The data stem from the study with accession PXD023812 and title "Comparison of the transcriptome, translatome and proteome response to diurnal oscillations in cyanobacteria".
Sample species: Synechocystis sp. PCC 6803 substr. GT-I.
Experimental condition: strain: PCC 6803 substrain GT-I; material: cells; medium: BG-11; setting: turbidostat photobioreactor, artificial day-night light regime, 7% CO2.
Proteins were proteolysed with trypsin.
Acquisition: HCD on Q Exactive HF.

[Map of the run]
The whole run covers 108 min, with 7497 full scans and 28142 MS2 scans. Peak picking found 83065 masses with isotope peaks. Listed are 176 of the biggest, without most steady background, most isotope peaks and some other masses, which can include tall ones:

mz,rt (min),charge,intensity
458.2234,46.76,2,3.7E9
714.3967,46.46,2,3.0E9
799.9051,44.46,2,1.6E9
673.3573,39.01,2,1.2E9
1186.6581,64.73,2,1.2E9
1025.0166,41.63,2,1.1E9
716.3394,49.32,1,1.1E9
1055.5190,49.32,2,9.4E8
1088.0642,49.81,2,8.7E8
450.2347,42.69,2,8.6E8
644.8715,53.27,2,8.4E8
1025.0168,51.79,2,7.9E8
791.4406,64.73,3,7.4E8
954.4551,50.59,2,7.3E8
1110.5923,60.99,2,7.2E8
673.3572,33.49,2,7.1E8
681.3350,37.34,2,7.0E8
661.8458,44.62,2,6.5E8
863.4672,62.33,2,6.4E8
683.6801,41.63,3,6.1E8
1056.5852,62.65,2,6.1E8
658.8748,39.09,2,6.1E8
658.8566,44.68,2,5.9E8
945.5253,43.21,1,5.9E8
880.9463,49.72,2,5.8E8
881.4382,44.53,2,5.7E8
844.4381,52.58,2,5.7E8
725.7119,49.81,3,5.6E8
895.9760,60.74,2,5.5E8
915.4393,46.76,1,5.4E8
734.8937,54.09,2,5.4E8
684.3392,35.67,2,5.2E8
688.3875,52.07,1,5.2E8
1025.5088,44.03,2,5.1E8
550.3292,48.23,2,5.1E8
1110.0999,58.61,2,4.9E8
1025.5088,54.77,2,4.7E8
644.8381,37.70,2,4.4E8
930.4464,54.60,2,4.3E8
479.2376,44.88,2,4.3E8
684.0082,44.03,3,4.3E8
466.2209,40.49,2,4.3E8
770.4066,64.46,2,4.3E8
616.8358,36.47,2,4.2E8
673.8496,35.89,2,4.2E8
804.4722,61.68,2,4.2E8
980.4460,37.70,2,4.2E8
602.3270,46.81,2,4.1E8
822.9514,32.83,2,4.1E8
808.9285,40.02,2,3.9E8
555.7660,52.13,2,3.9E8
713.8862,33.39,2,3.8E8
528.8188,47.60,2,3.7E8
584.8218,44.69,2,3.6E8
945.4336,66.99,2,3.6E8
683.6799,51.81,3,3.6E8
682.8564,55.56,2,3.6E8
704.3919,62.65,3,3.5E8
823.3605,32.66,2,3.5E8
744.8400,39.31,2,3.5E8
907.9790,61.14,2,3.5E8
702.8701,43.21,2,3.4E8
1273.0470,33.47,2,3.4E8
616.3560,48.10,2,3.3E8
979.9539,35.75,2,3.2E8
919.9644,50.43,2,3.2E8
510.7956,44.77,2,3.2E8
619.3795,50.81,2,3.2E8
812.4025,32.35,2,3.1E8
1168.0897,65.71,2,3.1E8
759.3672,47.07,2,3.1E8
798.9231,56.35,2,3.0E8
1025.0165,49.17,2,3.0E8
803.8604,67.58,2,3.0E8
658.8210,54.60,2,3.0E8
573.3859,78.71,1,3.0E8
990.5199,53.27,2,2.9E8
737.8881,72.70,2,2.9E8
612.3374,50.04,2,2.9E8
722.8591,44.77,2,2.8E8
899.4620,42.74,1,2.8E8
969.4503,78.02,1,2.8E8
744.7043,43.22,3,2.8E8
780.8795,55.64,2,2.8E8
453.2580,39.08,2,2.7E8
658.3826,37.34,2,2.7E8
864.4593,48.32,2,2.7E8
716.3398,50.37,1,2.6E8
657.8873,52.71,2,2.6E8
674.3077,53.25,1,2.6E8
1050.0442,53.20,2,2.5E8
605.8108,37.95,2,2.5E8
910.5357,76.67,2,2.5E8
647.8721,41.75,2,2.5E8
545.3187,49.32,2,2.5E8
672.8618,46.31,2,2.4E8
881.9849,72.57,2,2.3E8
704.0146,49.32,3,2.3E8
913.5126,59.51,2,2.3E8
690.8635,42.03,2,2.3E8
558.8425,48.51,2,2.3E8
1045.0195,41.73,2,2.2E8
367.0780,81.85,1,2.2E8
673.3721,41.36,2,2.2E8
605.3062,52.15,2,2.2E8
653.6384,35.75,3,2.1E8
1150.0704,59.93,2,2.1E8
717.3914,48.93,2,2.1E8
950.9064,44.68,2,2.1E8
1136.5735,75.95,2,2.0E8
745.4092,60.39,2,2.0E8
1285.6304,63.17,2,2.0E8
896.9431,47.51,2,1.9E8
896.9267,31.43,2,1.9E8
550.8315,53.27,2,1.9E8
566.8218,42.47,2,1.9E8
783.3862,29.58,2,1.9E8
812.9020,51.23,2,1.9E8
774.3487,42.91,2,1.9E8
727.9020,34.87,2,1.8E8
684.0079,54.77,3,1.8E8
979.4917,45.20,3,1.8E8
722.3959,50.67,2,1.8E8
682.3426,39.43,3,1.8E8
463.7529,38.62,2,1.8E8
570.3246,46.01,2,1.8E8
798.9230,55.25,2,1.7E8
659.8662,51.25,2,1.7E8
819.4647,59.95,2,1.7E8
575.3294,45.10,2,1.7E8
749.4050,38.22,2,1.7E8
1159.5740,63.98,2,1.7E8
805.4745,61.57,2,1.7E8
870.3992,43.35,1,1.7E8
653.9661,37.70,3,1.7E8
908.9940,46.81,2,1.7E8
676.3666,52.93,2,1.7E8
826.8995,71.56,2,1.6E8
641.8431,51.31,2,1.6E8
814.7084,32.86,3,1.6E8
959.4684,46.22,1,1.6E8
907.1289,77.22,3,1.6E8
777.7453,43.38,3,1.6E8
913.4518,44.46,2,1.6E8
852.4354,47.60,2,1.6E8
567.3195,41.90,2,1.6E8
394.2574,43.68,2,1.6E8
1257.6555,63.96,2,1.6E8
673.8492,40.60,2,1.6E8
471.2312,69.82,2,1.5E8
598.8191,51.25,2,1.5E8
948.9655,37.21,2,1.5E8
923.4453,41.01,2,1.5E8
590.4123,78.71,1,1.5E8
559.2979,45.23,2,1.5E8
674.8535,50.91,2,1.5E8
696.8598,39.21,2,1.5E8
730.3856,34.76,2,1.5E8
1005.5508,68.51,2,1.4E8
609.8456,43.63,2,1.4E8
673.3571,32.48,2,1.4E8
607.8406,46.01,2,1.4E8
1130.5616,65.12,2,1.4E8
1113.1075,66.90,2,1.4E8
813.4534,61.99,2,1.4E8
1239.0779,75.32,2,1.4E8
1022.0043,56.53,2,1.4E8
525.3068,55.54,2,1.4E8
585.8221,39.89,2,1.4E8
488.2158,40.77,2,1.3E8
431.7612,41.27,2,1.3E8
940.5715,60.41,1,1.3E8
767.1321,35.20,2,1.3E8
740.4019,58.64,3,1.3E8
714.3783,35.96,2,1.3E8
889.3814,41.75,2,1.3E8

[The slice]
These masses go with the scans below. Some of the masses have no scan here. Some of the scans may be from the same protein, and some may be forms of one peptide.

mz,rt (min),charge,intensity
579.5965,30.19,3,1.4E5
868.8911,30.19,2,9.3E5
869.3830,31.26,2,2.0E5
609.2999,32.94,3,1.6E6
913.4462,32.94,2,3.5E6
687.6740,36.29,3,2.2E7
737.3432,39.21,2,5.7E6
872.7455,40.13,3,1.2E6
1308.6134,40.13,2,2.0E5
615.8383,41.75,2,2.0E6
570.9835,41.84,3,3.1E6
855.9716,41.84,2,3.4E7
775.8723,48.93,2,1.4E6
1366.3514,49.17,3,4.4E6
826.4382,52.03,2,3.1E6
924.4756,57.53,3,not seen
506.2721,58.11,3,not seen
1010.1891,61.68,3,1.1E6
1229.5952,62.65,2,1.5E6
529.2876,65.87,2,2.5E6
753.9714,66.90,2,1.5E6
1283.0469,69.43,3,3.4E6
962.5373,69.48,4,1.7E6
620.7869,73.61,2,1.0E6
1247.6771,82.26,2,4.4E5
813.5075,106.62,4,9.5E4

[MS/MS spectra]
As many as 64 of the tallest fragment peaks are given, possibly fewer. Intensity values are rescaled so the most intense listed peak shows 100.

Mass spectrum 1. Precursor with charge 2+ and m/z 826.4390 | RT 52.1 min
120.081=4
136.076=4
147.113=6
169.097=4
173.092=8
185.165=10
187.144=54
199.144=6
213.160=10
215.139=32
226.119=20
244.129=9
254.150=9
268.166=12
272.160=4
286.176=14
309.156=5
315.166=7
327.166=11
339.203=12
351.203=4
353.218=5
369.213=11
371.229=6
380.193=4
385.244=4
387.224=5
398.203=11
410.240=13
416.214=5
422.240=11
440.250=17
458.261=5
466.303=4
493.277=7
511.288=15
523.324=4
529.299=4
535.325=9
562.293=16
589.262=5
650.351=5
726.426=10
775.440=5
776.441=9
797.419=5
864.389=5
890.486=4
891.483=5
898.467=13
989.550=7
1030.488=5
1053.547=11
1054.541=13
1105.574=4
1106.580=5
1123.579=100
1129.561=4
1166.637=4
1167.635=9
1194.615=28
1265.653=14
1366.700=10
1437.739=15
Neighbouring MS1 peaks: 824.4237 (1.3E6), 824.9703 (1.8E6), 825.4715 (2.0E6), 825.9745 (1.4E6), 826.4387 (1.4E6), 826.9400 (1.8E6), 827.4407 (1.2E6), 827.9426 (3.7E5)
Sequence: TIATAAPQTFDQFLK
Confidence in the match: 99%
Source protein: Slr1378 protein (slr1378, P73158)
Labelled peaks: 120.081 is imm. F, 147.113 is y1, 169.097 is int. AP, 173.092 is int. AT, 187.144 is a2, 215.139 is b2, 226.119 is int. PQ, 244.129 is int. ATA, 268.166 is b3-H2O, 286.176 is b3, 309.156 is int. PQT-H2O, 315.166 is int. ATAA, 327.166 is int. PQT, 369.213 is b4-H2O, 387.224 is b4, 398.203 is int. APQT, 440.250 is b5-H2O, 458.261 is b5, 511.288 is b6-H2O, 529.299 is b6, 535.325 is y4, 562.293 is y9++, 589.262 is int. PQTFD, 650.351 is y5, 797.419 is y6, 898.467 is y7, 1105.574 is y9-H2O, 1106.580 is y9-H2O iso1, 1123.579 is y9, 1194.615 is y10, 1265.653 is y11, 1366.700 is y12, 1437.739 is y13

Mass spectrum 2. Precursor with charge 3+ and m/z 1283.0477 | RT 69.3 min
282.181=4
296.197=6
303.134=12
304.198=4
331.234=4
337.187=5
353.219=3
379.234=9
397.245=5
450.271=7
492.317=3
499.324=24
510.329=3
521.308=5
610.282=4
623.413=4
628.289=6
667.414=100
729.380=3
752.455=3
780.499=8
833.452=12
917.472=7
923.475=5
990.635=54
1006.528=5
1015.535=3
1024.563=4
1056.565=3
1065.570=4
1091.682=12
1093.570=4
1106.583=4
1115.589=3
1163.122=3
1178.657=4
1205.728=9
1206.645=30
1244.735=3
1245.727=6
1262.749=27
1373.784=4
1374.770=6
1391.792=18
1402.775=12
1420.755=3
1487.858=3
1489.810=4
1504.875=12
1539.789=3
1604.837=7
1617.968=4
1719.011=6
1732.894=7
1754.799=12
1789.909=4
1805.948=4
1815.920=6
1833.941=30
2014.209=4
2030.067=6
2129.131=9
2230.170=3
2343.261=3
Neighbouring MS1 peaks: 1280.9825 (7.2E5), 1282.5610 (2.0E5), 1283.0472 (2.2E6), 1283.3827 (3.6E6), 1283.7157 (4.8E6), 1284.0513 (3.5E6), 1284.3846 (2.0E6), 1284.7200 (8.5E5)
Sequence: GLIETYRPYLPVSDQTPVVTLLEGNTPLIPAPAIAK
Confidence in the match: 99%
Source protein: Threonine synthase (thrC, P74193)
Labelled peaks: 282.181 is int. IPA, 296.197 is int. PVV, 331.234 is y3, 337.187 is int. PAPA, 353.219 is int. APAI, 379.234 is int. IPAP, 397.245 is int. LPVS, 450.271 is int. PAPAI, 492.317 is int. PLIPA, 499.324 is y5, 510.329 is int. PVVTL, 521.308 is int. PAPAIA, 623.413 is int. PVVTLL, 667.414 is y7, 780.499 is y8, 833.452 is b7, 917.472 is b16++, 990.635 is y10, 1006.528 is b18-H2O++, 1015.535 is b18++, 1056.565 is b19-NH3++, 1065.570 is a9, 1091.682 is y11, 1093.570 is b9, 1106.583 is b20-H2O++, 1115.589 is b20++, 1163.122 is b21-H2O++, 1178.657 is a10, 1205.728 is y12, 1206.645 is b10, 1244.735 is y13-H2O, 1245.727 is y13-NH3, 1262.749 is y13, 1373.784 is y14-H2O, 1374.770 is y14-NH3, 1391.792 is y14, 1402.775 is b12, 1487.858 is y15-NH3, 1489.810 is b13, 1504.875 is y15, 1604.837 is b14, 1617.968 is y16, 1719.011 is y17, 1732.894 is b15, 1805.948 is a16, 1815.920 is b16-H2O, 1833.941 is b16, 2014.209 is y20, 2030.067 is b18, 2129.131 is b19, 2230.170 is b20, 2343.261 is b21

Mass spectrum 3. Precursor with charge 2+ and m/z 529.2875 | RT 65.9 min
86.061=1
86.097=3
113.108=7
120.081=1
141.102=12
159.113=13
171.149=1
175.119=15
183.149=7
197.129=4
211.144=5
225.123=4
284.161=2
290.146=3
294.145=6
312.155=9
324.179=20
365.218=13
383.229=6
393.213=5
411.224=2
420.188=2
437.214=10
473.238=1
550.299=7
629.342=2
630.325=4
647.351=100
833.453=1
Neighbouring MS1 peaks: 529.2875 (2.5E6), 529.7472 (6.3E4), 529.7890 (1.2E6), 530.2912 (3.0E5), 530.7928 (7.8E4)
Sequence: [-17.0265]-QLSVPLFDR
Confidence in the match: 99%
Source protein: Probable RuBisCO transcriptional regulator (rbcR, P73123)
Labelled peaks: 86.097 is imm. L/I, 120.081 is imm. F, 175.119 is y1, 183.149 is int. PL-CO, 197.129 is a2, 211.144 is int. PL, 225.123 is b2, 284.161 is a3, 290.146 is y2, 294.145 is b3-H2O, 312.155 is b3, 324.179 is y5++, 383.229 is a4, 393.213 is b4-H2O, 411.224 is b4, 420.188 is y3-NH3, 437.214 is y3, 473.238 is int. PLFD, 550.299 is y4, 629.342 is y5-H2O, 630.325 is y5-NH3, 647.351 is y5, 833.453 is y7

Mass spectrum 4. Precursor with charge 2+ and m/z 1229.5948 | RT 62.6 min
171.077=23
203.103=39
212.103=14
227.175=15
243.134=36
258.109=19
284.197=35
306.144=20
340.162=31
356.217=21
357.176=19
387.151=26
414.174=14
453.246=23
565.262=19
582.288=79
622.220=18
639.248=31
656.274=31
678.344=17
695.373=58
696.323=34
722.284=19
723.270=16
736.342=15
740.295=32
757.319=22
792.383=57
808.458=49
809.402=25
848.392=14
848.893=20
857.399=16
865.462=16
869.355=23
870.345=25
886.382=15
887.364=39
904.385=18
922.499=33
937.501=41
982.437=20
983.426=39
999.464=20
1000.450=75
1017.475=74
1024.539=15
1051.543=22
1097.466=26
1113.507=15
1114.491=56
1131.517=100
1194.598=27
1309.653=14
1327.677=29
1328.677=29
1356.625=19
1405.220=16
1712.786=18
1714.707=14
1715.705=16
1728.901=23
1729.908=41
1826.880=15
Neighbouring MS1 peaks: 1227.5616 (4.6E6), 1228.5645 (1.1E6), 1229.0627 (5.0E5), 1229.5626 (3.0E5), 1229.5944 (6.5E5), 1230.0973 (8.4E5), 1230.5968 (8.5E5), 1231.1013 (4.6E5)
Sequence: NAGGNNQTFINPGANLELIESTSP
Confidence in the match: 90%
Source protein: Sll1837 protein (sll1837, P73107)
Labelled peaks: 203.103 is y2, 340.162 is int. NPGA, 356.217 is int. LEL, 357.176 is int. NLE, 414.174 is b5, 453.246 is int. PGANL, 582.288 is int. PGANLE, 639.248 is b7-NH3, 656.274 is b7, 740.295 is b8-NH3, 757.319 is b8, 886.382 is b9-H2O, 887.364 is b9-NH3, 904.385 is b9, 999.464 is b10-H2O, 1000.450 is b10-NH3, 1017.475 is b10, 1113.507 is b11-H2O, 1114.491 is b11-NH3, 1131.517 is b11, 1309.653 is y13-H2O, 1327.677 is y13, 1328.677 is y13 iso1, 1356.625 is b14, 1712.786 is b17

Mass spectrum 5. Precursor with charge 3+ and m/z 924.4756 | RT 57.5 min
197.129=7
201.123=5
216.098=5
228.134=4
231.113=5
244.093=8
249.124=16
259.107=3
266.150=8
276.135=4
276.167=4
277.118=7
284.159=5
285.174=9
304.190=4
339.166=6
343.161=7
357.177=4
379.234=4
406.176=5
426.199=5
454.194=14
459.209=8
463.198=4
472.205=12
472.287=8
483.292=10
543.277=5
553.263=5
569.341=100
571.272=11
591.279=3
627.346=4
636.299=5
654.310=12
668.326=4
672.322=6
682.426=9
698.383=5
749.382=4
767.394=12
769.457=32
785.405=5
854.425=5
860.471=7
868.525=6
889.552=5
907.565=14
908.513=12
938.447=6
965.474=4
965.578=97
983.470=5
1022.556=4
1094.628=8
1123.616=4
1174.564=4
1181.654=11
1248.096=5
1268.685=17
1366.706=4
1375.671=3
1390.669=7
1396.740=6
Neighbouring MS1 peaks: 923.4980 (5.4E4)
Sequence: EVQDVTISEINFQSSEPVSLPPVTR
Confidence in the match: 99%
Source protein: Sll1338 protein (sll1338, P74534)
Labelled peaks: 197.129 is int. PV, 201.123 is a2, 216.098 is int. QS, 228.134 is y4-NH3++, 244.093 is int. QD, 266.150 is int. PVS-H2O, 276.135 is int. FQ, 276.167 is y2, 284.159 is int. PVS, 285.174 is y5++, 339.166 is b3-H2O, 343.161 is int. VQD, 357.177 is b3, 454.194 is b4-H2O, 472.205 is b4, 472.287 is y4, 483.292 is y9++, 543.277 is a5, 553.263 is b5-H2O, 569.341 is y5, 571.272 is b5, 654.310 is b6-H2O, 672.322 is b6, 682.426 is y6, 767.394 is b7-H2O, 769.457 is y7, 785.405 is b7, 854.425 is b8-H2O, 868.525 is y8, 965.578 is y9, 983.470 is b9-H2O, 1094.628 is y10, 1181.654 is y11, 1268.685 is y12, 1375.671 is b12, 1396.740 is y13

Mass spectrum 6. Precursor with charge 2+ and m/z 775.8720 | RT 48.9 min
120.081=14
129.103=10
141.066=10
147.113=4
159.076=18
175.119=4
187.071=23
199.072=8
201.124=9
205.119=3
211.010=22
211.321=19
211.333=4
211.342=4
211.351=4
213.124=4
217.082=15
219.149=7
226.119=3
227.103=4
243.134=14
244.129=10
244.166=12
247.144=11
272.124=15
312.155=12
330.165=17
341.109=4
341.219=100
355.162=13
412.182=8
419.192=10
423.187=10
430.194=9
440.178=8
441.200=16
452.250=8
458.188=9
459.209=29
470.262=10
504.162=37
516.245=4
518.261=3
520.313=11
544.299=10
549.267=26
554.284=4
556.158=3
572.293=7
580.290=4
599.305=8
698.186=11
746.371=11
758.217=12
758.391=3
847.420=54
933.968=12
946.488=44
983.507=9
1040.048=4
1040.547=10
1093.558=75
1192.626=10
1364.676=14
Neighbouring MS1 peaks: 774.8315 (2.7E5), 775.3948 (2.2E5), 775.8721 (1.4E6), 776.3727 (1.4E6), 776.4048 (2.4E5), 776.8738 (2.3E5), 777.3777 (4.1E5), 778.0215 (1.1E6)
Sequence: GEN[+0.9840]GVFVTFEEPPK
Confidence in the match: 99%
Source protein: Circadian clock protein KaiC3 (kaiC3, P74503)
Labelled peaks: 120.081 is imm. F, 129.103 is y1-H2O, 147.113 is y1, 159.076 is a2, 187.071 is b2, 201.124 is int. VT, 219.149 is int. VF-CO, 227.103 is int. EP, 244.166 is y2, 247.144 is int. VF, 272.124 is int. N[+0.9840]GV, 341.109 is b4-H2O, 341.219 is y3, 419.192 is int. N[+0.9840]GVF, 430.194 is a5, 440.178 is b5-H2O, 452.250 is y4-H2O, 458.188 is b5, 470.262 is y4, 599.305 is y5, 746.371 is y6, 847.420 is y7, 946.488 is y8, 1093.558 is y9, 1192.626 is y10, 1364.676 is y12

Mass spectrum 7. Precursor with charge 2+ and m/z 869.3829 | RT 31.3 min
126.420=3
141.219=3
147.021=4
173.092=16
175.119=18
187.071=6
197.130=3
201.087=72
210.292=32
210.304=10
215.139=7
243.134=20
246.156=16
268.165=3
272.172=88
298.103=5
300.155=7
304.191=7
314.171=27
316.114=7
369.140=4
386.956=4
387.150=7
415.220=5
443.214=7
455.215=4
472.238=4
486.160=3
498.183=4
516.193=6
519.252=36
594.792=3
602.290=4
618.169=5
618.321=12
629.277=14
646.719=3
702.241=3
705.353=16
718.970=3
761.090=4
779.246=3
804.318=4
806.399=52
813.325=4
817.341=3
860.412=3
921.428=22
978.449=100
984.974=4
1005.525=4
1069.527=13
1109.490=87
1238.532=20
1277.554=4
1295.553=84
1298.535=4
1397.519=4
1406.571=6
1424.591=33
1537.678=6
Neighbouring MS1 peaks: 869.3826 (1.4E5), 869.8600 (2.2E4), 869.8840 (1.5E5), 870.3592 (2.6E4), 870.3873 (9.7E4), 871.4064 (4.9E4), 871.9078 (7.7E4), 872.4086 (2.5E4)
Sequence: AEIEGEMGDTSVGSQ[+0.9840]AR
Confidence in the match: 95%
Source protein: Protein RecA (recA, P74737)
Labelled peaks: 173.092 is a2, 175.119 is y1, 187.071 is int. EG, 201.087 is b2, 215.139 is int. EI-CO, 243.134 is int. EI, 246.156 is y2, 298.103 is int. EGE-H2O, 300.155 is int. IEG, 314.171 is b3, 316.114 is int. EGE, 415.220 is a4, 443.214 is b4, 519.252 is y5, 618.321 is y6, 629.277 is b6, 705.353 is y7, 806.399 is y8, 817.341 is b8, 921.428 is y9, 978.449 is y10, 1109.490 is y11, 1238.532 is y12, 1277.554 is y13-H2O, 1295.553 is y13, 1424.591 is y14, 1537.678 is y15

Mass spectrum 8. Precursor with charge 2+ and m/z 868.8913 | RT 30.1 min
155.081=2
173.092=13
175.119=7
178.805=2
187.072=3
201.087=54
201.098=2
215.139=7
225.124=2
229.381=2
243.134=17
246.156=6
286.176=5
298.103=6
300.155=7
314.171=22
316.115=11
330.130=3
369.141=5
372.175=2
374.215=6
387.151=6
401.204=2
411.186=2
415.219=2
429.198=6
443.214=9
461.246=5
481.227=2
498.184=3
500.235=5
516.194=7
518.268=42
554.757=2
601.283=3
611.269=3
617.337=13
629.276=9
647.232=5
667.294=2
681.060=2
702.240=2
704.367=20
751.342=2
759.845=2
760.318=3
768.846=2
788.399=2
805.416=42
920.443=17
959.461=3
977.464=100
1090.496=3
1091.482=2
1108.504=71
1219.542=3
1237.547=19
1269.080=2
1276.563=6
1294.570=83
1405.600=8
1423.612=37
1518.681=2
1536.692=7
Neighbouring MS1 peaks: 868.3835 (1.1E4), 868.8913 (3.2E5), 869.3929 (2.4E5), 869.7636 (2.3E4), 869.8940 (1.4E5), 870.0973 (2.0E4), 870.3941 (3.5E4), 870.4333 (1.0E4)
Compared with scan 7, the neutral mass is about 0.98 Da lighter. Recurring here: scan 7's b2, b3, b4, b6, y1 and y2. Shifted by that mass: scan 7's y5 to 518.268, y6 to 617.337, y7 to 704.367, y8 to 805.416, y9 to 920.443.
Sequence: AEIEGEMGDTSVGSQAR
Confidence in the match: 99%
Source protein: Protein RecA (recA, P74737)
Labelled peaks: 173.092 is a2, 175.119 is y1, 187.072 is int. EG, 201.087 is b2, 215.139 is int. EI-CO, 225.124 is int. EI-H2O, 243.134 is int. EI, 246.156 is y2, 286.176 is a3, 298.103 is int. EGE-H2O, 300.155 is int. IEG, 314.171 is b3, 316.115 is int. EGE, 372.175 is int. EIE, 374.215 is y3, 415.219 is a4, 429.198 is int. EIEG, 443.214 is b4, 461.246 is y4, 500.235 is b5, 518.268 is y5, 554.757 is y11++, 601.283 is a6, 611.269 is b6-H2O, 617.337 is y6, 629.276 is b6, 704.367 is y7, 759.845 is y15-H2O++, 760.318 is b7, 768.846 is y15++, 805.416 is y8, 920.443 is y9, 959.461 is y10-H2O, 977.464 is y10, 1090.496 is y11-H2O, 1091.482 is y11-NH3, 1108.504 is y11, 1219.542 is y12-H2O, 1237.547 is y12, 1276.563 is y13-H2O, 1294.570 is y13, 1405.600 is y14-H2O, 1423.612 is y14, 1518.681 is y15-H2O, 1536.692 is y15

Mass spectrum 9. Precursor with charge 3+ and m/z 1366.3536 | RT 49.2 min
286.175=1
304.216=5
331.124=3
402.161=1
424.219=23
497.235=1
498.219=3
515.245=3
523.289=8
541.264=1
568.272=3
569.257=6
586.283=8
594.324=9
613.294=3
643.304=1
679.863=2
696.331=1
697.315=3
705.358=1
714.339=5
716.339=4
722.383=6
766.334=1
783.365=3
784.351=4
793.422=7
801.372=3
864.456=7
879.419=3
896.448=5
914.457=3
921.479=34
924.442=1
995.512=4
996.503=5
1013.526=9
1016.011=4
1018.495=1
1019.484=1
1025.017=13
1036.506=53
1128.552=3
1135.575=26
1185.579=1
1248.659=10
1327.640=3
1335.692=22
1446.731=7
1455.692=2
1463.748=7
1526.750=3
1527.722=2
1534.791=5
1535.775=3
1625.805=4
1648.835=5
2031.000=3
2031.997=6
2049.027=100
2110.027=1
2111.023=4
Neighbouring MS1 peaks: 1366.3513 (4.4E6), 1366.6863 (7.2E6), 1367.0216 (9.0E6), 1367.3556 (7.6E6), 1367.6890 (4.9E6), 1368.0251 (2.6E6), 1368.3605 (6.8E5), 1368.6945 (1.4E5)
Sequence: not identified

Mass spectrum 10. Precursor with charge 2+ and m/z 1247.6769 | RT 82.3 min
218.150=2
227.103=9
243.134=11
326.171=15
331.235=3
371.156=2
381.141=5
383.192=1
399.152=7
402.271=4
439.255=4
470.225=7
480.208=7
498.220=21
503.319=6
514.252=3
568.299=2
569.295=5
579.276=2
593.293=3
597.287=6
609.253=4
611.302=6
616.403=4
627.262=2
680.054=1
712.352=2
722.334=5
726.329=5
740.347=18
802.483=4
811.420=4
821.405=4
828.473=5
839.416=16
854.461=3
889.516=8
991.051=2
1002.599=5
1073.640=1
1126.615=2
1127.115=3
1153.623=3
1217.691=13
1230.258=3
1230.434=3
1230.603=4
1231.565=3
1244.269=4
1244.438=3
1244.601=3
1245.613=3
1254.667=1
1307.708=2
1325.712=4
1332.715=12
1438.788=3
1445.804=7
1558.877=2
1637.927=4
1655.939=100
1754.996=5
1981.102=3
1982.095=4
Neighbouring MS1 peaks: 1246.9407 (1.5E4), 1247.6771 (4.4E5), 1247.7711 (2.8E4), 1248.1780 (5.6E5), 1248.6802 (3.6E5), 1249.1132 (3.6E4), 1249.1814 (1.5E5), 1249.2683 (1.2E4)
Sequence: IEVN[+0.9840]GPEVPLLDGSALSWLTAIAK
Confidence in the match: 95%
Source protein: UDP-3-O-acyl-N-acetylglucosamine deacetylase (lpxC, P72988)
Labelled peaks: 218.150 is y2, 227.103 is int. PE, 243.134 is b2, 326.171 is int. PEV, 331.235 is y3, 383.192 is int. GPEV, 399.152 is int. N[+0.9840]GPE, 402.271 is y4, 439.255 is int. EVPL, 503.319 is y5, 514.252 is b5, 593.293 is b6-H2O, 611.302 is b6, 616.403 is y6, 712.352 is a7, 722.334 is b7-H2O, 740.347 is b7, 802.483 is y7, 811.420 is a8, 821.405 is b8-H2O, 828.473 is y16++, 839.416 is b8, 889.516 is y8, 991.051 is y19++, 1002.599 is y9, 1073.640 is y10, 1126.615 is y22++, 1127.115 is y22++ iso1, 1217.691 is y12, 1332.715 is y13, 1445.804 is y14, 1558.877 is y15, 1637.927 is y16-H2O, 1655.939 is y16, 1754.996 is y17, 1981.102 is y19, 1982.095 is y19 iso1

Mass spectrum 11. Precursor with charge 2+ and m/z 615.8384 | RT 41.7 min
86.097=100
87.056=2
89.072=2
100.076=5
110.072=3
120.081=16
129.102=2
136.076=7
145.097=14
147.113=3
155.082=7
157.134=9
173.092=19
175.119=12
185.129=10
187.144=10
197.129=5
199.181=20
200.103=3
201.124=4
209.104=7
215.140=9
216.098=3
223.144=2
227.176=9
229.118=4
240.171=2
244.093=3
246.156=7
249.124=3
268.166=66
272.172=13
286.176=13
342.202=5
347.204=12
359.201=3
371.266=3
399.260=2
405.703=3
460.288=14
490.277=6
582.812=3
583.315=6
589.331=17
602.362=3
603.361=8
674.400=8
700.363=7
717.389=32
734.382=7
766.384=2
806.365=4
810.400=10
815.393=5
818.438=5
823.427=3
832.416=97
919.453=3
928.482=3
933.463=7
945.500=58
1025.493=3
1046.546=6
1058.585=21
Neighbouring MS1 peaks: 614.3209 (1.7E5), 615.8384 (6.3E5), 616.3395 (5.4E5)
Sequence: ATLLDQELTAR
Confidence in the match: 99%
Source protein: Prenyl transferase (preA, P72580)
Labelled peaks: 86.097 is imm. L/I, 145.097 is a2, 155.082 is b2-H2O, 173.092 is b2, 175.119 is y1, 187.144 is int. TL-CO, 197.129 is int. TL-H2O, 199.181 is int. LL-CO, 201.124 is int. LD-CO, 215.140 is int. TL, 216.098 is int. DQ-CO, 227.176 is int. LL, 229.118 is int. LD, 244.093 is int. DQ, 246.156 is y2, 268.166 is b3-H2O, 286.176 is b3, 342.202 is int. LLD, 347.204 is y3, 359.201 is y6++, 371.266 is a4, 399.260 is b4, 460.288 is y4, 589.331 is y5, 700.363 is y6-NH3, 717.389 is y6, 815.393 is y7-NH3, 832.416 is y7, 928.482 is y8-NH3, 945.500 is y8, 1058.585 is y9

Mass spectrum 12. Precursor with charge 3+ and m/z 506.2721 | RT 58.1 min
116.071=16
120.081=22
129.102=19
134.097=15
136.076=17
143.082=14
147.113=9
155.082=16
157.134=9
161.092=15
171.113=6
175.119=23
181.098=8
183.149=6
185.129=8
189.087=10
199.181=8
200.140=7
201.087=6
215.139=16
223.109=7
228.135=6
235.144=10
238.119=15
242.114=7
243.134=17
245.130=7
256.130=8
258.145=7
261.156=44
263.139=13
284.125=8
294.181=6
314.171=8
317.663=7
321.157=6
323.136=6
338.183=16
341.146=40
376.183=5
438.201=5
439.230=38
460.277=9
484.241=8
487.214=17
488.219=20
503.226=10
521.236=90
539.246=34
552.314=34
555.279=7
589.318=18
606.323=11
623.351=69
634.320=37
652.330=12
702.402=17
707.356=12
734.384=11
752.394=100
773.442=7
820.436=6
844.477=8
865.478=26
Sequence: [+26.0157]-AGEGPTLIEALTYR
Confidence in the match: 90%
Source protein: Pyruvate dehydrogenase E1 component subunit alpha (pdhA, P74490)
Labelled peaks: 136.076 is imm. Y, 155.082 is b2, 157.134 is int. AL-CO, 175.119 is y1, 185.129 is int. AL, 201.087 is int. EA, 215.139 is int. TL, 243.134 is int. IE, 256.130 is a3, 284.125 is b3, 314.171 is int. IEA, 321.157 is y2-NH3, 323.136 is b4-H2O, 338.183 is y2, 341.146 is b4, 438.201 is b5, 439.230 is y3, 521.236 is b6-H2O, 539.246 is b6, 552.314 is y4, 606.323 is y5-NH3, 623.351 is y5, 634.320 is b7-H2O, 652.330 is b7, 734.384 is y6-H2O, 752.394 is y6, 865.478 is y7

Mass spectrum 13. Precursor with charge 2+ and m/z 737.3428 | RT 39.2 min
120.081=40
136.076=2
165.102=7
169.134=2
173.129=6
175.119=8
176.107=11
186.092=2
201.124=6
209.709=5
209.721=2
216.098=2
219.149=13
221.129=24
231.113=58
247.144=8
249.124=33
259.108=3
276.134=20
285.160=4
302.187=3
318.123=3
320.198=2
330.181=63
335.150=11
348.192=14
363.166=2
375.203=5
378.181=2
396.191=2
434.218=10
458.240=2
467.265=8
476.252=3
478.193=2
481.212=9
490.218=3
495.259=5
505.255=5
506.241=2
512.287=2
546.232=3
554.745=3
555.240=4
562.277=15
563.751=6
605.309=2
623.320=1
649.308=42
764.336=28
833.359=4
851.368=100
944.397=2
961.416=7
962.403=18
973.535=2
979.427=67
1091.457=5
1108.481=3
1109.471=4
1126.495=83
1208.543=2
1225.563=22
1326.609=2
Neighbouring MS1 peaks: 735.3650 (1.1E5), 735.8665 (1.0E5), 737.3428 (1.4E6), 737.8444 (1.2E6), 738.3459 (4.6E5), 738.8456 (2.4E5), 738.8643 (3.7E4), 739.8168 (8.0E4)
Sequence: FTVFQSDSGAVC[+57.0215]R
Confidence in the match: 99%
Source protein: Sll1837 protein (sll1837, P73107)
Labelled peaks: 120.081 is imm. F, 173.129 is int. TV-CO, 175.119 is y1, 201.124 is int. TV, 216.098 is int. QS, 219.149 is int. VF-CO, 221.129 is a2, 231.113 is b2-H2O, 247.144 is int. VF, 249.124 is b2, 276.134 is int. FQ, 318.123 is y2-NH3, 320.198 is a3, 330.181 is b3-H2O, 335.150 is y2, 348.192 is b3, 363.166 is int. FQS, 375.203 is int. VFQ, 434.218 is y3, 467.265 is a4, 476.252 is int. TVFQ, 478.193 is int. FQSD, 481.212 is y9-H2O++, 490.218 is y9++, 495.259 is b4, 505.255 is y4, 554.745 is y10-H2O++, 555.240 is y10-NH3++, 562.277 is y5, 563.751 is y10++, 605.309 is b5-H2O, 623.320 is b5, 649.308 is y6, 764.336 is y7, 833.359 is y8-H2O, 851.368 is y8, 961.416 is y9-H2O, 962.403 is y9-NH3, 979.427 is y9, 1108.481 is y10-H2O, 1109.471 is y10-NH3, 1126.495 is y10, 1208.543 is y11-NH3, 1225.563 is y11, 1326.609 is y12

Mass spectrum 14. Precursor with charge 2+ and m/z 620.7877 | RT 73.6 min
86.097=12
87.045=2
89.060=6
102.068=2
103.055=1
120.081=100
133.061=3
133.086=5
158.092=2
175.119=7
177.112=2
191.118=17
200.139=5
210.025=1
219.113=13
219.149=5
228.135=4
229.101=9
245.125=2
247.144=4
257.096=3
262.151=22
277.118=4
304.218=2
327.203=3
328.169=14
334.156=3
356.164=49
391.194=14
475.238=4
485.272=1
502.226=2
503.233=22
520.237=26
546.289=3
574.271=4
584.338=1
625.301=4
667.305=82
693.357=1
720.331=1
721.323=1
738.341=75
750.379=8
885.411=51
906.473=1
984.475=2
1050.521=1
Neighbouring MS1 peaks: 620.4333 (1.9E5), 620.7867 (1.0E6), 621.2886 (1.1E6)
Sequence: C[+39.9949]LVFAFEESR
Confidence in the match: 75%
Alternatives: something unlisted (25%)
Source protein: Circadian clock protein KaiC3 (kaiC3, P74503), if the peptide is right
Labelled peaks: 86.097 is imm. L/I, 120.081 is imm. F, 158.092 is y1-NH3, 175.119 is y1, 191.118 is int. FA-CO, 219.113 is int. FA, 219.149 is int. VF-CO, 229.101 is a2, 245.125 is y2-NH3, 247.144 is int. VF, 257.096 is b2, 262.151 is y2, 277.118 is int. FE, 328.169 is a3, 334.156 is y5++, 356.164 is b3, 391.194 is y3, 475.238 is a4, 502.226 is y4-H2O, 503.233 is b4, 520.237 is y4, 574.271 is b5, 667.305 is y5, 720.331 is y6-H2O, 721.323 is y6-NH3, 738.341 is y6, 885.411 is y7, 984.475 is y8

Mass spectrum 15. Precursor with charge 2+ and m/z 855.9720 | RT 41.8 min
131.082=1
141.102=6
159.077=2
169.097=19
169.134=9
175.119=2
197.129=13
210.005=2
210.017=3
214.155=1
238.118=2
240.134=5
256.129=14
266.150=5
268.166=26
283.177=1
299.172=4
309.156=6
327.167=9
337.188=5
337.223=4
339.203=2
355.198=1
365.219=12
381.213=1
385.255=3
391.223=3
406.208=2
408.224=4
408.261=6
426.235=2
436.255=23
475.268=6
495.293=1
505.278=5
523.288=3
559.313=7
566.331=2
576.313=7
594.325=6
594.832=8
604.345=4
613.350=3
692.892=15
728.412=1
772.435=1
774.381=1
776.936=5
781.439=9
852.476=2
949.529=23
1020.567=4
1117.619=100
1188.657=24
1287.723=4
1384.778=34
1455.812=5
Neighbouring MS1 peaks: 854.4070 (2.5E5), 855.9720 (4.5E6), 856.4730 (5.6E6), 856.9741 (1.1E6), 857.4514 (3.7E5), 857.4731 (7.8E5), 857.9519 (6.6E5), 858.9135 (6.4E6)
Sequence: SAPAPVAPAPAPAPMPIR
Confidence in the match: 99%
Source protein: Sll1338 protein (sll1338, P74534)
Labelled peaks: 131.082 is a2, 141.102 is int. AP-CO, 159.077 is b2, 169.097 is int. AP, 169.134 is int. PV-CO, 175.119 is y1, 197.129 is int. PV, 238.118 is b3-H2O, 240.134 is int. APA, 256.129 is b3, 266.150 is int. PAP, 268.166 is int. APV, 299.172 is a4, 309.156 is b4-H2O, 327.167 is b4, 337.188 is int. APAP, 339.203 is int. APVA, 365.219 is int. PAPV, 385.255 is y3, 406.208 is b5-H2O, 436.255 is int. PAPVA, 475.268 is y9++, 495.293 is a6, 505.278 is b6-H2O, 523.288 is b6, 559.313 is y11++, 566.331 is a7, 576.313 is b7-H2O, 594.325 is b7, 594.832 is y12++, 613.350 is y5, 692.892 is y14++, 728.412 is y15++, 776.936 is y16++, 781.439 is y7, 852.476 is y8, 949.529 is y9, 1020.567 is y10, 1117.619 is y11, 1188.657 is y12, 1287.723 is y13, 1384.778 is y14, 1455.812 is y15

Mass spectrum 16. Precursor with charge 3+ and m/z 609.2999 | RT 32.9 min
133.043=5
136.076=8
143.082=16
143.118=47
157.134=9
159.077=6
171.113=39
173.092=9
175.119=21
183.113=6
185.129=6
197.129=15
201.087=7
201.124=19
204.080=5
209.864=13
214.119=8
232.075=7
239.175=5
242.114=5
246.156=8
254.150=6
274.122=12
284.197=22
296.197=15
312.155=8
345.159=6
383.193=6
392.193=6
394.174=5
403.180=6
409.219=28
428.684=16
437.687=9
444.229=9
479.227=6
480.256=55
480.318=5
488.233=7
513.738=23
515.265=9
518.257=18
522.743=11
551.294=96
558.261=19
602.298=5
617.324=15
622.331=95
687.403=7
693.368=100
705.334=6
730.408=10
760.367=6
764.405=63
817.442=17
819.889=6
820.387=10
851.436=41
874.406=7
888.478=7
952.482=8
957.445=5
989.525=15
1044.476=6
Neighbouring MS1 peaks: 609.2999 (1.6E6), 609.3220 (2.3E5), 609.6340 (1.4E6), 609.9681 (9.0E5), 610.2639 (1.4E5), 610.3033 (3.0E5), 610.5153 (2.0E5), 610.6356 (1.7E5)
Sequence: AVIC[+57.0215]ASTGNTSAAAAAYAR
Confidence in the match: 99%
Source protein: Threonine synthase (thrC, P74193)
Labelled peaks: 133.043 is imm. C(cam), 136.076 is imm. Y, 143.082 is int. AA, 143.118 is a2, 159.077 is int. AS, 171.113 is b2, 175.119 is y1, 204.080 is int. C[+57.0215]A-CO, 214.119 is int. AAA, 232.075 is int. C[+57.0215]A, 246.156 is y2, 274.122 is int. IC[+57.0215], 284.197 is b3, 345.159 is int. IC[+57.0215]A, 392.193 is y3-NH3, 409.219 is y3, 444.229 is b4, 480.256 is y4, 515.265 is b5, 551.294 is y5, 602.298 is b6, 622.331 is y6, 693.368 is y7, 760.367 is b8, 764.405 is y8, 819.889 is y17-NH3++, 820.387 is y17-NH3++ iso1, 851.436 is y9, 874.406 is b9, 952.482 is y10, 957.445 is b10-H2O, 1044.476 is b11-H2O
Probably mixed in: EVTASLVGADAGK [z=2] - 488.233 is b5, 518.257 is y6, 617.324 is y7, 730.408 is y8, 817.442 is y9, 888.478 is y10, 989.525 is y11

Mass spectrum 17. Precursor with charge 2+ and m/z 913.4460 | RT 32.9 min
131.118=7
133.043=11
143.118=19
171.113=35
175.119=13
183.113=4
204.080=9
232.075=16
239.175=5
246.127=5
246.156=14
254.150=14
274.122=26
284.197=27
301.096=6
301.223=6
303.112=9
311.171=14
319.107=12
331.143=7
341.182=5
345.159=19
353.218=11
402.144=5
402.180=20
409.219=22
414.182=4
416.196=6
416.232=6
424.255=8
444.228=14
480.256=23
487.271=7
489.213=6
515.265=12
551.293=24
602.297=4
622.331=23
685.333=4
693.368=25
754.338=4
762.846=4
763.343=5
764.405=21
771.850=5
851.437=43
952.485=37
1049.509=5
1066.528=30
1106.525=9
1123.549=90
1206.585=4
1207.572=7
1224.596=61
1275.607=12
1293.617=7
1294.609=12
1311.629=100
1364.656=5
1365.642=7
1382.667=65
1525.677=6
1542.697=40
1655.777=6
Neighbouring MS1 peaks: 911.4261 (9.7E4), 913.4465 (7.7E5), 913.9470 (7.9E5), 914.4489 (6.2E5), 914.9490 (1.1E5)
The same neutral mass as scan 16, in a different charge state and at about the same time. Shared peaks include scan 16's y3, y4, y5, y6, y7, y8, y9 and y10.
Sequence: AVIC[+57.0215]ASTGNTSAAAAAYAR
Confidence in the match: 99%
Source protein: Threonine synthase (thrC, P74193)
Labelled peaks: 133.043 is imm. C(cam), 143.118 is a2, 171.113 is b2, 175.119 is y1, 204.080 is int. C[+57.0215]A-CO, 232.075 is int. C[+57.0215]A, 246.127 is int. IC[+57.0215]-CO, 246.156 is y2, 274.122 is int. IC[+57.0215], 284.197 is b3, 301.096 is int. C[+57.0215]AS-H2O, 319.107 is int. C[+57.0215]AS, 345.159 is int. IC[+57.0215]A, 409.219 is y3, 416.232 is a4, 444.228 is b4, 480.256 is y4, 487.271 is a5, 515.265 is b5, 551.293 is y5, 602.297 is b6, 622.331 is y6, 685.333 is b7-H2O, 693.368 is y7, 762.846 is y16-H2O++, 763.343 is y16-NH3++, 764.405 is y8, 771.850 is y16++, 851.437 is y9, 952.485 is y10, 1049.509 is y11-NH3, 1066.528 is y11, 1106.525 is y12-NH3, 1123.549 is y12, 1206.585 is y13-H2O, 1207.572 is y13-NH3, 1224.596 is y13, 1275.607 is b14, 1293.617 is y14-H2O, 1294.609 is y14-NH3, 1311.629 is y14, 1364.656 is y15-H2O, 1365.642 is y15-NH3, 1382.667 is y15, 1525.677 is y16-NH3, 1542.697 is y16, 1655.777 is y17

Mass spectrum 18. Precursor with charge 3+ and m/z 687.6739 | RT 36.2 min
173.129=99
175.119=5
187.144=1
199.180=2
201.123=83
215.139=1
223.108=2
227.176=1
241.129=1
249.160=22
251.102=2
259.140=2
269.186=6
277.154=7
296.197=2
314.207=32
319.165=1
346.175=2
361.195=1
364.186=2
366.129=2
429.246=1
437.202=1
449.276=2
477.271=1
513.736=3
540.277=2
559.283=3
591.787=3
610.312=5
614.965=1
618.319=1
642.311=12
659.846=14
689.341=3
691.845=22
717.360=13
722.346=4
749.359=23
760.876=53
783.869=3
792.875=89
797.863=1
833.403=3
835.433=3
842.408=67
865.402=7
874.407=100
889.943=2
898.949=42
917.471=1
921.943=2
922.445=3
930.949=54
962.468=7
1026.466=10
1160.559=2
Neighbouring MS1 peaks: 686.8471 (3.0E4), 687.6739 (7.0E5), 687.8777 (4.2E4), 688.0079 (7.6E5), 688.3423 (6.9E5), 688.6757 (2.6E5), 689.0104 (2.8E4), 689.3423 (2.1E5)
Sequence: no confident match

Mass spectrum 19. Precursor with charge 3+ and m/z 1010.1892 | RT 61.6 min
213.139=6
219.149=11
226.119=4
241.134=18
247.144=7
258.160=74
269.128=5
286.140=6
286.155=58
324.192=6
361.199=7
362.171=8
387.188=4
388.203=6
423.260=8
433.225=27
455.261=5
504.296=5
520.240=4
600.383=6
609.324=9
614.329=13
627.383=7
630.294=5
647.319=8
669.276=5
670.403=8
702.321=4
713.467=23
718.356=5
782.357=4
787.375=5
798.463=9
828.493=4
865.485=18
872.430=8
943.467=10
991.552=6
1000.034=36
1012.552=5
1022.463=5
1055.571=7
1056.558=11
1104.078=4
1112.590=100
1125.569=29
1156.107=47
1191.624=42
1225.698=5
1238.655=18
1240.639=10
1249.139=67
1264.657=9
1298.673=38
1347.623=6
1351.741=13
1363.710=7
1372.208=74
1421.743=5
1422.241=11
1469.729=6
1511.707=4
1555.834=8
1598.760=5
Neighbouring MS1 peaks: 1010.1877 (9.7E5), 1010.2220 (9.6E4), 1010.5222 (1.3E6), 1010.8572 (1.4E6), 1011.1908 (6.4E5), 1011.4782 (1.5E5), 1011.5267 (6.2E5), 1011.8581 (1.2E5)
Sequence: WVFVDASPQPGDRPIVSGEYDLGALIAR
Confidence in the match: 99%
Source protein: Circadian clock protein KaiC3 (kaiC3, P74503)
Labelled peaks: 219.149 is int. VF-CO, 226.119 is int. PQ, 247.144 is int. VF, 258.160 is a2, 286.140 is int. VDA, 286.155 is b2, 362.171 is int. FVD, 433.225 is b3, 600.383 is y6, 647.319 is b5, 713.467 is y7, 718.356 is b6, 787.375 is b7-H2O, 828.493 is y8, 865.485 is y16++, 991.552 is y9, 1000.034 is y19++, 1104.078 is y21-NH3++, 1112.590 is y21++, 1156.107 is y22++, 1191.624 is y23++, 1249.139 is y24++, 1264.657 is y12, 1298.673 is y25++, 1372.208 is y26++, 1421.743 is y27++, 1422.241 is y27++ iso1

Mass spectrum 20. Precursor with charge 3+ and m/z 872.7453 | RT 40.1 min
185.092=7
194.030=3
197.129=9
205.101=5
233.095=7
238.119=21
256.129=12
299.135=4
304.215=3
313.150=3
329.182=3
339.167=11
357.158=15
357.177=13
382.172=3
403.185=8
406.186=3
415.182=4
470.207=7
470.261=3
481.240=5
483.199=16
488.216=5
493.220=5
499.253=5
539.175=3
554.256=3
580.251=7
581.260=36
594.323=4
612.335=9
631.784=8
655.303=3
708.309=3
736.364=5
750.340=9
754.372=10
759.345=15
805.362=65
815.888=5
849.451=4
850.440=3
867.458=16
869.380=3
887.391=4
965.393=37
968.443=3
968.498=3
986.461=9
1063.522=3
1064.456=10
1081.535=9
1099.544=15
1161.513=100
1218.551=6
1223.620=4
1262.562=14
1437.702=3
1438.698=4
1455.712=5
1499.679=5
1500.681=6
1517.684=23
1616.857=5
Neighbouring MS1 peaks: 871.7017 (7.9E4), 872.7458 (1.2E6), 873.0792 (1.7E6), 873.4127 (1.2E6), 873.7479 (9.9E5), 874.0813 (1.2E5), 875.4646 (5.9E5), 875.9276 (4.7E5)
Sequence: MTPSAPNSTVLPSATPVC[+57.0215]PQSSAC[+57.0215]R
Confidence in the match: 99%
Source protein: Threonine synthase (thrC, P74193)
Labelled peaks: 185.092 is int. PS, 197.129 is int. PV, 205.101 is a2, 233.095 is b2, 238.119 is int. PSA-H2O, 256.129 is int. PSA, 299.135 is int. PNS, 313.150 is int. PQS, 357.158 is int. PVC[+57.0215], 357.177 is int. TPSA, 403.185 is y7++, 406.186 is y3, 470.207 is b5-H2O, 483.199 is y8++, 488.216 is b5, 493.220 is y4, 499.253 is int. PNSTV, 554.256 is int. PSAPNS, 580.251 is y5, 581.260 is y10++, 612.335 is int. PNSTVL, 631.784 is y11++, 708.309 is y6, 750.340 is y14-H2O++, 759.345 is y14++, 805.362 is y7, 815.888 is y15++, 869.380 is b9-H2O, 887.391 is b9, 965.393 is y8, 968.443 is b10-H2O, 986.461 is b10, 1064.456 is y9, 1081.535 is b11-H2O, 1099.544 is b11, 1161.513 is y10, 1262.562 is y11, 1437.702 is b15-H2O, 1438.698 is b15-NH3, 1455.712 is b15, 1499.679 is y14-H2O, 1500.681 is y14-H2O iso1, 1517.684 is y14

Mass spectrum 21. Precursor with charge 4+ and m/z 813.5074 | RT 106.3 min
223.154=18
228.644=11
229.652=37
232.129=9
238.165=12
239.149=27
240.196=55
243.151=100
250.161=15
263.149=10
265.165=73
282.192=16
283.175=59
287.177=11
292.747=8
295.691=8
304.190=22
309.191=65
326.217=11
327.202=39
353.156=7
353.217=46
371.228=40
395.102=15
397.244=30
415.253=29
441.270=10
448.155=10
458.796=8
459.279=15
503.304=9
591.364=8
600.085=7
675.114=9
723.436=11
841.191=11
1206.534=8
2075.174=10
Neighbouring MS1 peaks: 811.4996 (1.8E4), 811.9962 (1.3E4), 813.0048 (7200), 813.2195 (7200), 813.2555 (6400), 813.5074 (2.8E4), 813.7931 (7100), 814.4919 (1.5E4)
Sequence: none found

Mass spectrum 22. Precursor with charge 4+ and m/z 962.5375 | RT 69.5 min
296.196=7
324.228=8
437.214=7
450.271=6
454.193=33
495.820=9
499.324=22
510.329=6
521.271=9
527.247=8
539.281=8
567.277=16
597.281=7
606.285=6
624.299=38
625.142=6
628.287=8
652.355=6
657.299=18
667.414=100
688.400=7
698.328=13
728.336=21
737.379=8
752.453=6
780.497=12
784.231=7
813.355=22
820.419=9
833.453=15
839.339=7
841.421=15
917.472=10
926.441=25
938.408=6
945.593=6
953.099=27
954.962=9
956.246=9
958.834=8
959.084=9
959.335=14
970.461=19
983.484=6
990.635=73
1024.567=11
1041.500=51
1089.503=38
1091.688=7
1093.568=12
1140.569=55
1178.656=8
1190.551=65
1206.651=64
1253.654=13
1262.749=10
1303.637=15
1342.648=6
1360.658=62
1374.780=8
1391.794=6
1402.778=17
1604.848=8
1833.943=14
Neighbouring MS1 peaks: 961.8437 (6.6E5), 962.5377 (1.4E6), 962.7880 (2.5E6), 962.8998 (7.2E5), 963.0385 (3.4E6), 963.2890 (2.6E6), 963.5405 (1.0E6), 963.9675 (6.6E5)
The same neutral mass as scan 2, at another charge and at about the same time. Shared peaks include scan 2's b16++, y5, y7, y8, y10, y11, y13 and y14.
Sequence: GLIETYRPYLPVSDQTPVVTLLEGNTPLIPAPAIAK
Confidence in the match: 90%
Source protein: Threonine synthase (thrC, P74193)
Labelled peaks: 296.196 is int. PVV, 324.228 is int. PLI, 450.271 is int. PAPAI, 495.820 is y10++, 499.324 is y5, 510.329 is int. PVVTL, 527.247 is int. PVSDQ, 652.355 is b11++, 667.414 is y7, 780.497 is y8, 833.453 is b7, 917.472 is b16++, 959.084 is y19++, 990.635 is y10, 1091.688 is y11, 1093.568 is b9, 1178.656 is a10, 1206.651 is b10, 1262.749 is y13, 1374.780 is a12, 1391.794 is y14, 1402.778 is b12, 1604.848 is b14, 1833.943 is b16

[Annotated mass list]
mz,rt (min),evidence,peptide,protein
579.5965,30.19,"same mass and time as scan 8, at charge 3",AEIEGEMGDTSVGSQAR,recA
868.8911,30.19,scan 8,AEIEGEMGDTSVGSQAR,recA
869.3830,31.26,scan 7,AEIEGEMGDTSVGSQ[+0.9840]AR,recA
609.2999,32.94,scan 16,AVIC[+57.0215]ASTGNTSAAAAAYAR,thrC
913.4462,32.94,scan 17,AVIC[+57.0215]ASTGNTSAAAAAYAR,thrC
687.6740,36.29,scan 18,unknown,-
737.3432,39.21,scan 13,FTVFQSDSGAVC[+57.0215]R,Sll1837 protein (P73107)
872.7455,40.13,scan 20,MTPSAPNSTVLPSATPVC[+57.0215]PQSSAC[+57.0215]R,thrC
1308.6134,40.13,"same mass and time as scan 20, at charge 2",MTPSAPNSTVLPSATPVC[+57.0215]PQSSAC[+57.0215]R,thrC
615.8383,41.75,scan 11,ATLLDQELTAR,preA
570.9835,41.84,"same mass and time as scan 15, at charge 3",SAPAPVAPAPAPAPMPIR,Sll1338 protein (P74534)
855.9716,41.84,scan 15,SAPAPVAPAPAPAPMPIR,Sll1338 protein (P74534)
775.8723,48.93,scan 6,GEN[+0.9840]GVFVTFEEPPK,kaiC3
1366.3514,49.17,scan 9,unknown,-
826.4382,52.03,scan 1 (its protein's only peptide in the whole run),TIATAAPQTFDQFLK,Slr1378 protein (P73158) (rests on one peptide)
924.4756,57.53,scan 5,EVQDVTISEINFQSSEPVSLPPVTR,Sll1338 protein (P74534)
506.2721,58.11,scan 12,[+26.0157]-AGEGPTLIEALTYR,pdhA
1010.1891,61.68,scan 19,WVFVDASPQPGDRPIVSGEYDLGALIAR,kaiC3
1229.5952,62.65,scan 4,NAGGNNQTFINPGANLELIESTSP,Sll1837 protein (P73107)
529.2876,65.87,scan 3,[-17.0265]-QLSVPLFDR,rbcR
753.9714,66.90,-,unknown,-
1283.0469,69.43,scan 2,GLIETYRPYLPVSDQTPVVTLLEGNTPLIPAPAIAK,thrC
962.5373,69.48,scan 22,GLIETYRPYLPVSDQTPVVTLLEGNTPLIPAPAIAK,thrC
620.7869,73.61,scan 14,C[+39.9949]LVFAFEESR (uncertain),"kaiC3, if the peptide is right"
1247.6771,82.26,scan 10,IEVN[+0.9840]GPEVPLLDGSALSWLTAIAK,lpxC
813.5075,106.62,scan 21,unknown,-

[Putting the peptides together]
- Scans 2, 16, 17, 20 and 22: 3 peptides of Threonine synthase (thrC, P74193). These scans cover residues 9-33, 36-71 and 111-129 of its 382 residues.
- Scans 4 and 13: 2 peptides of Sll1837 protein (sll1837, P73107). These scans cover residues 109-145 of its 145 residues.
- Scans 5 and 15: 2 peptides of Sll1338 protein (sll1338, P74534). These scans cover residues 142-184 of its 187 residues.
- Scans 6 and 19: 2 peptides of Circadian clock protein KaiC3 (kaiC3, P74503). These scans cover residues 58-71 and 93-120 of its 505 residues. Scan 14 may belong here too.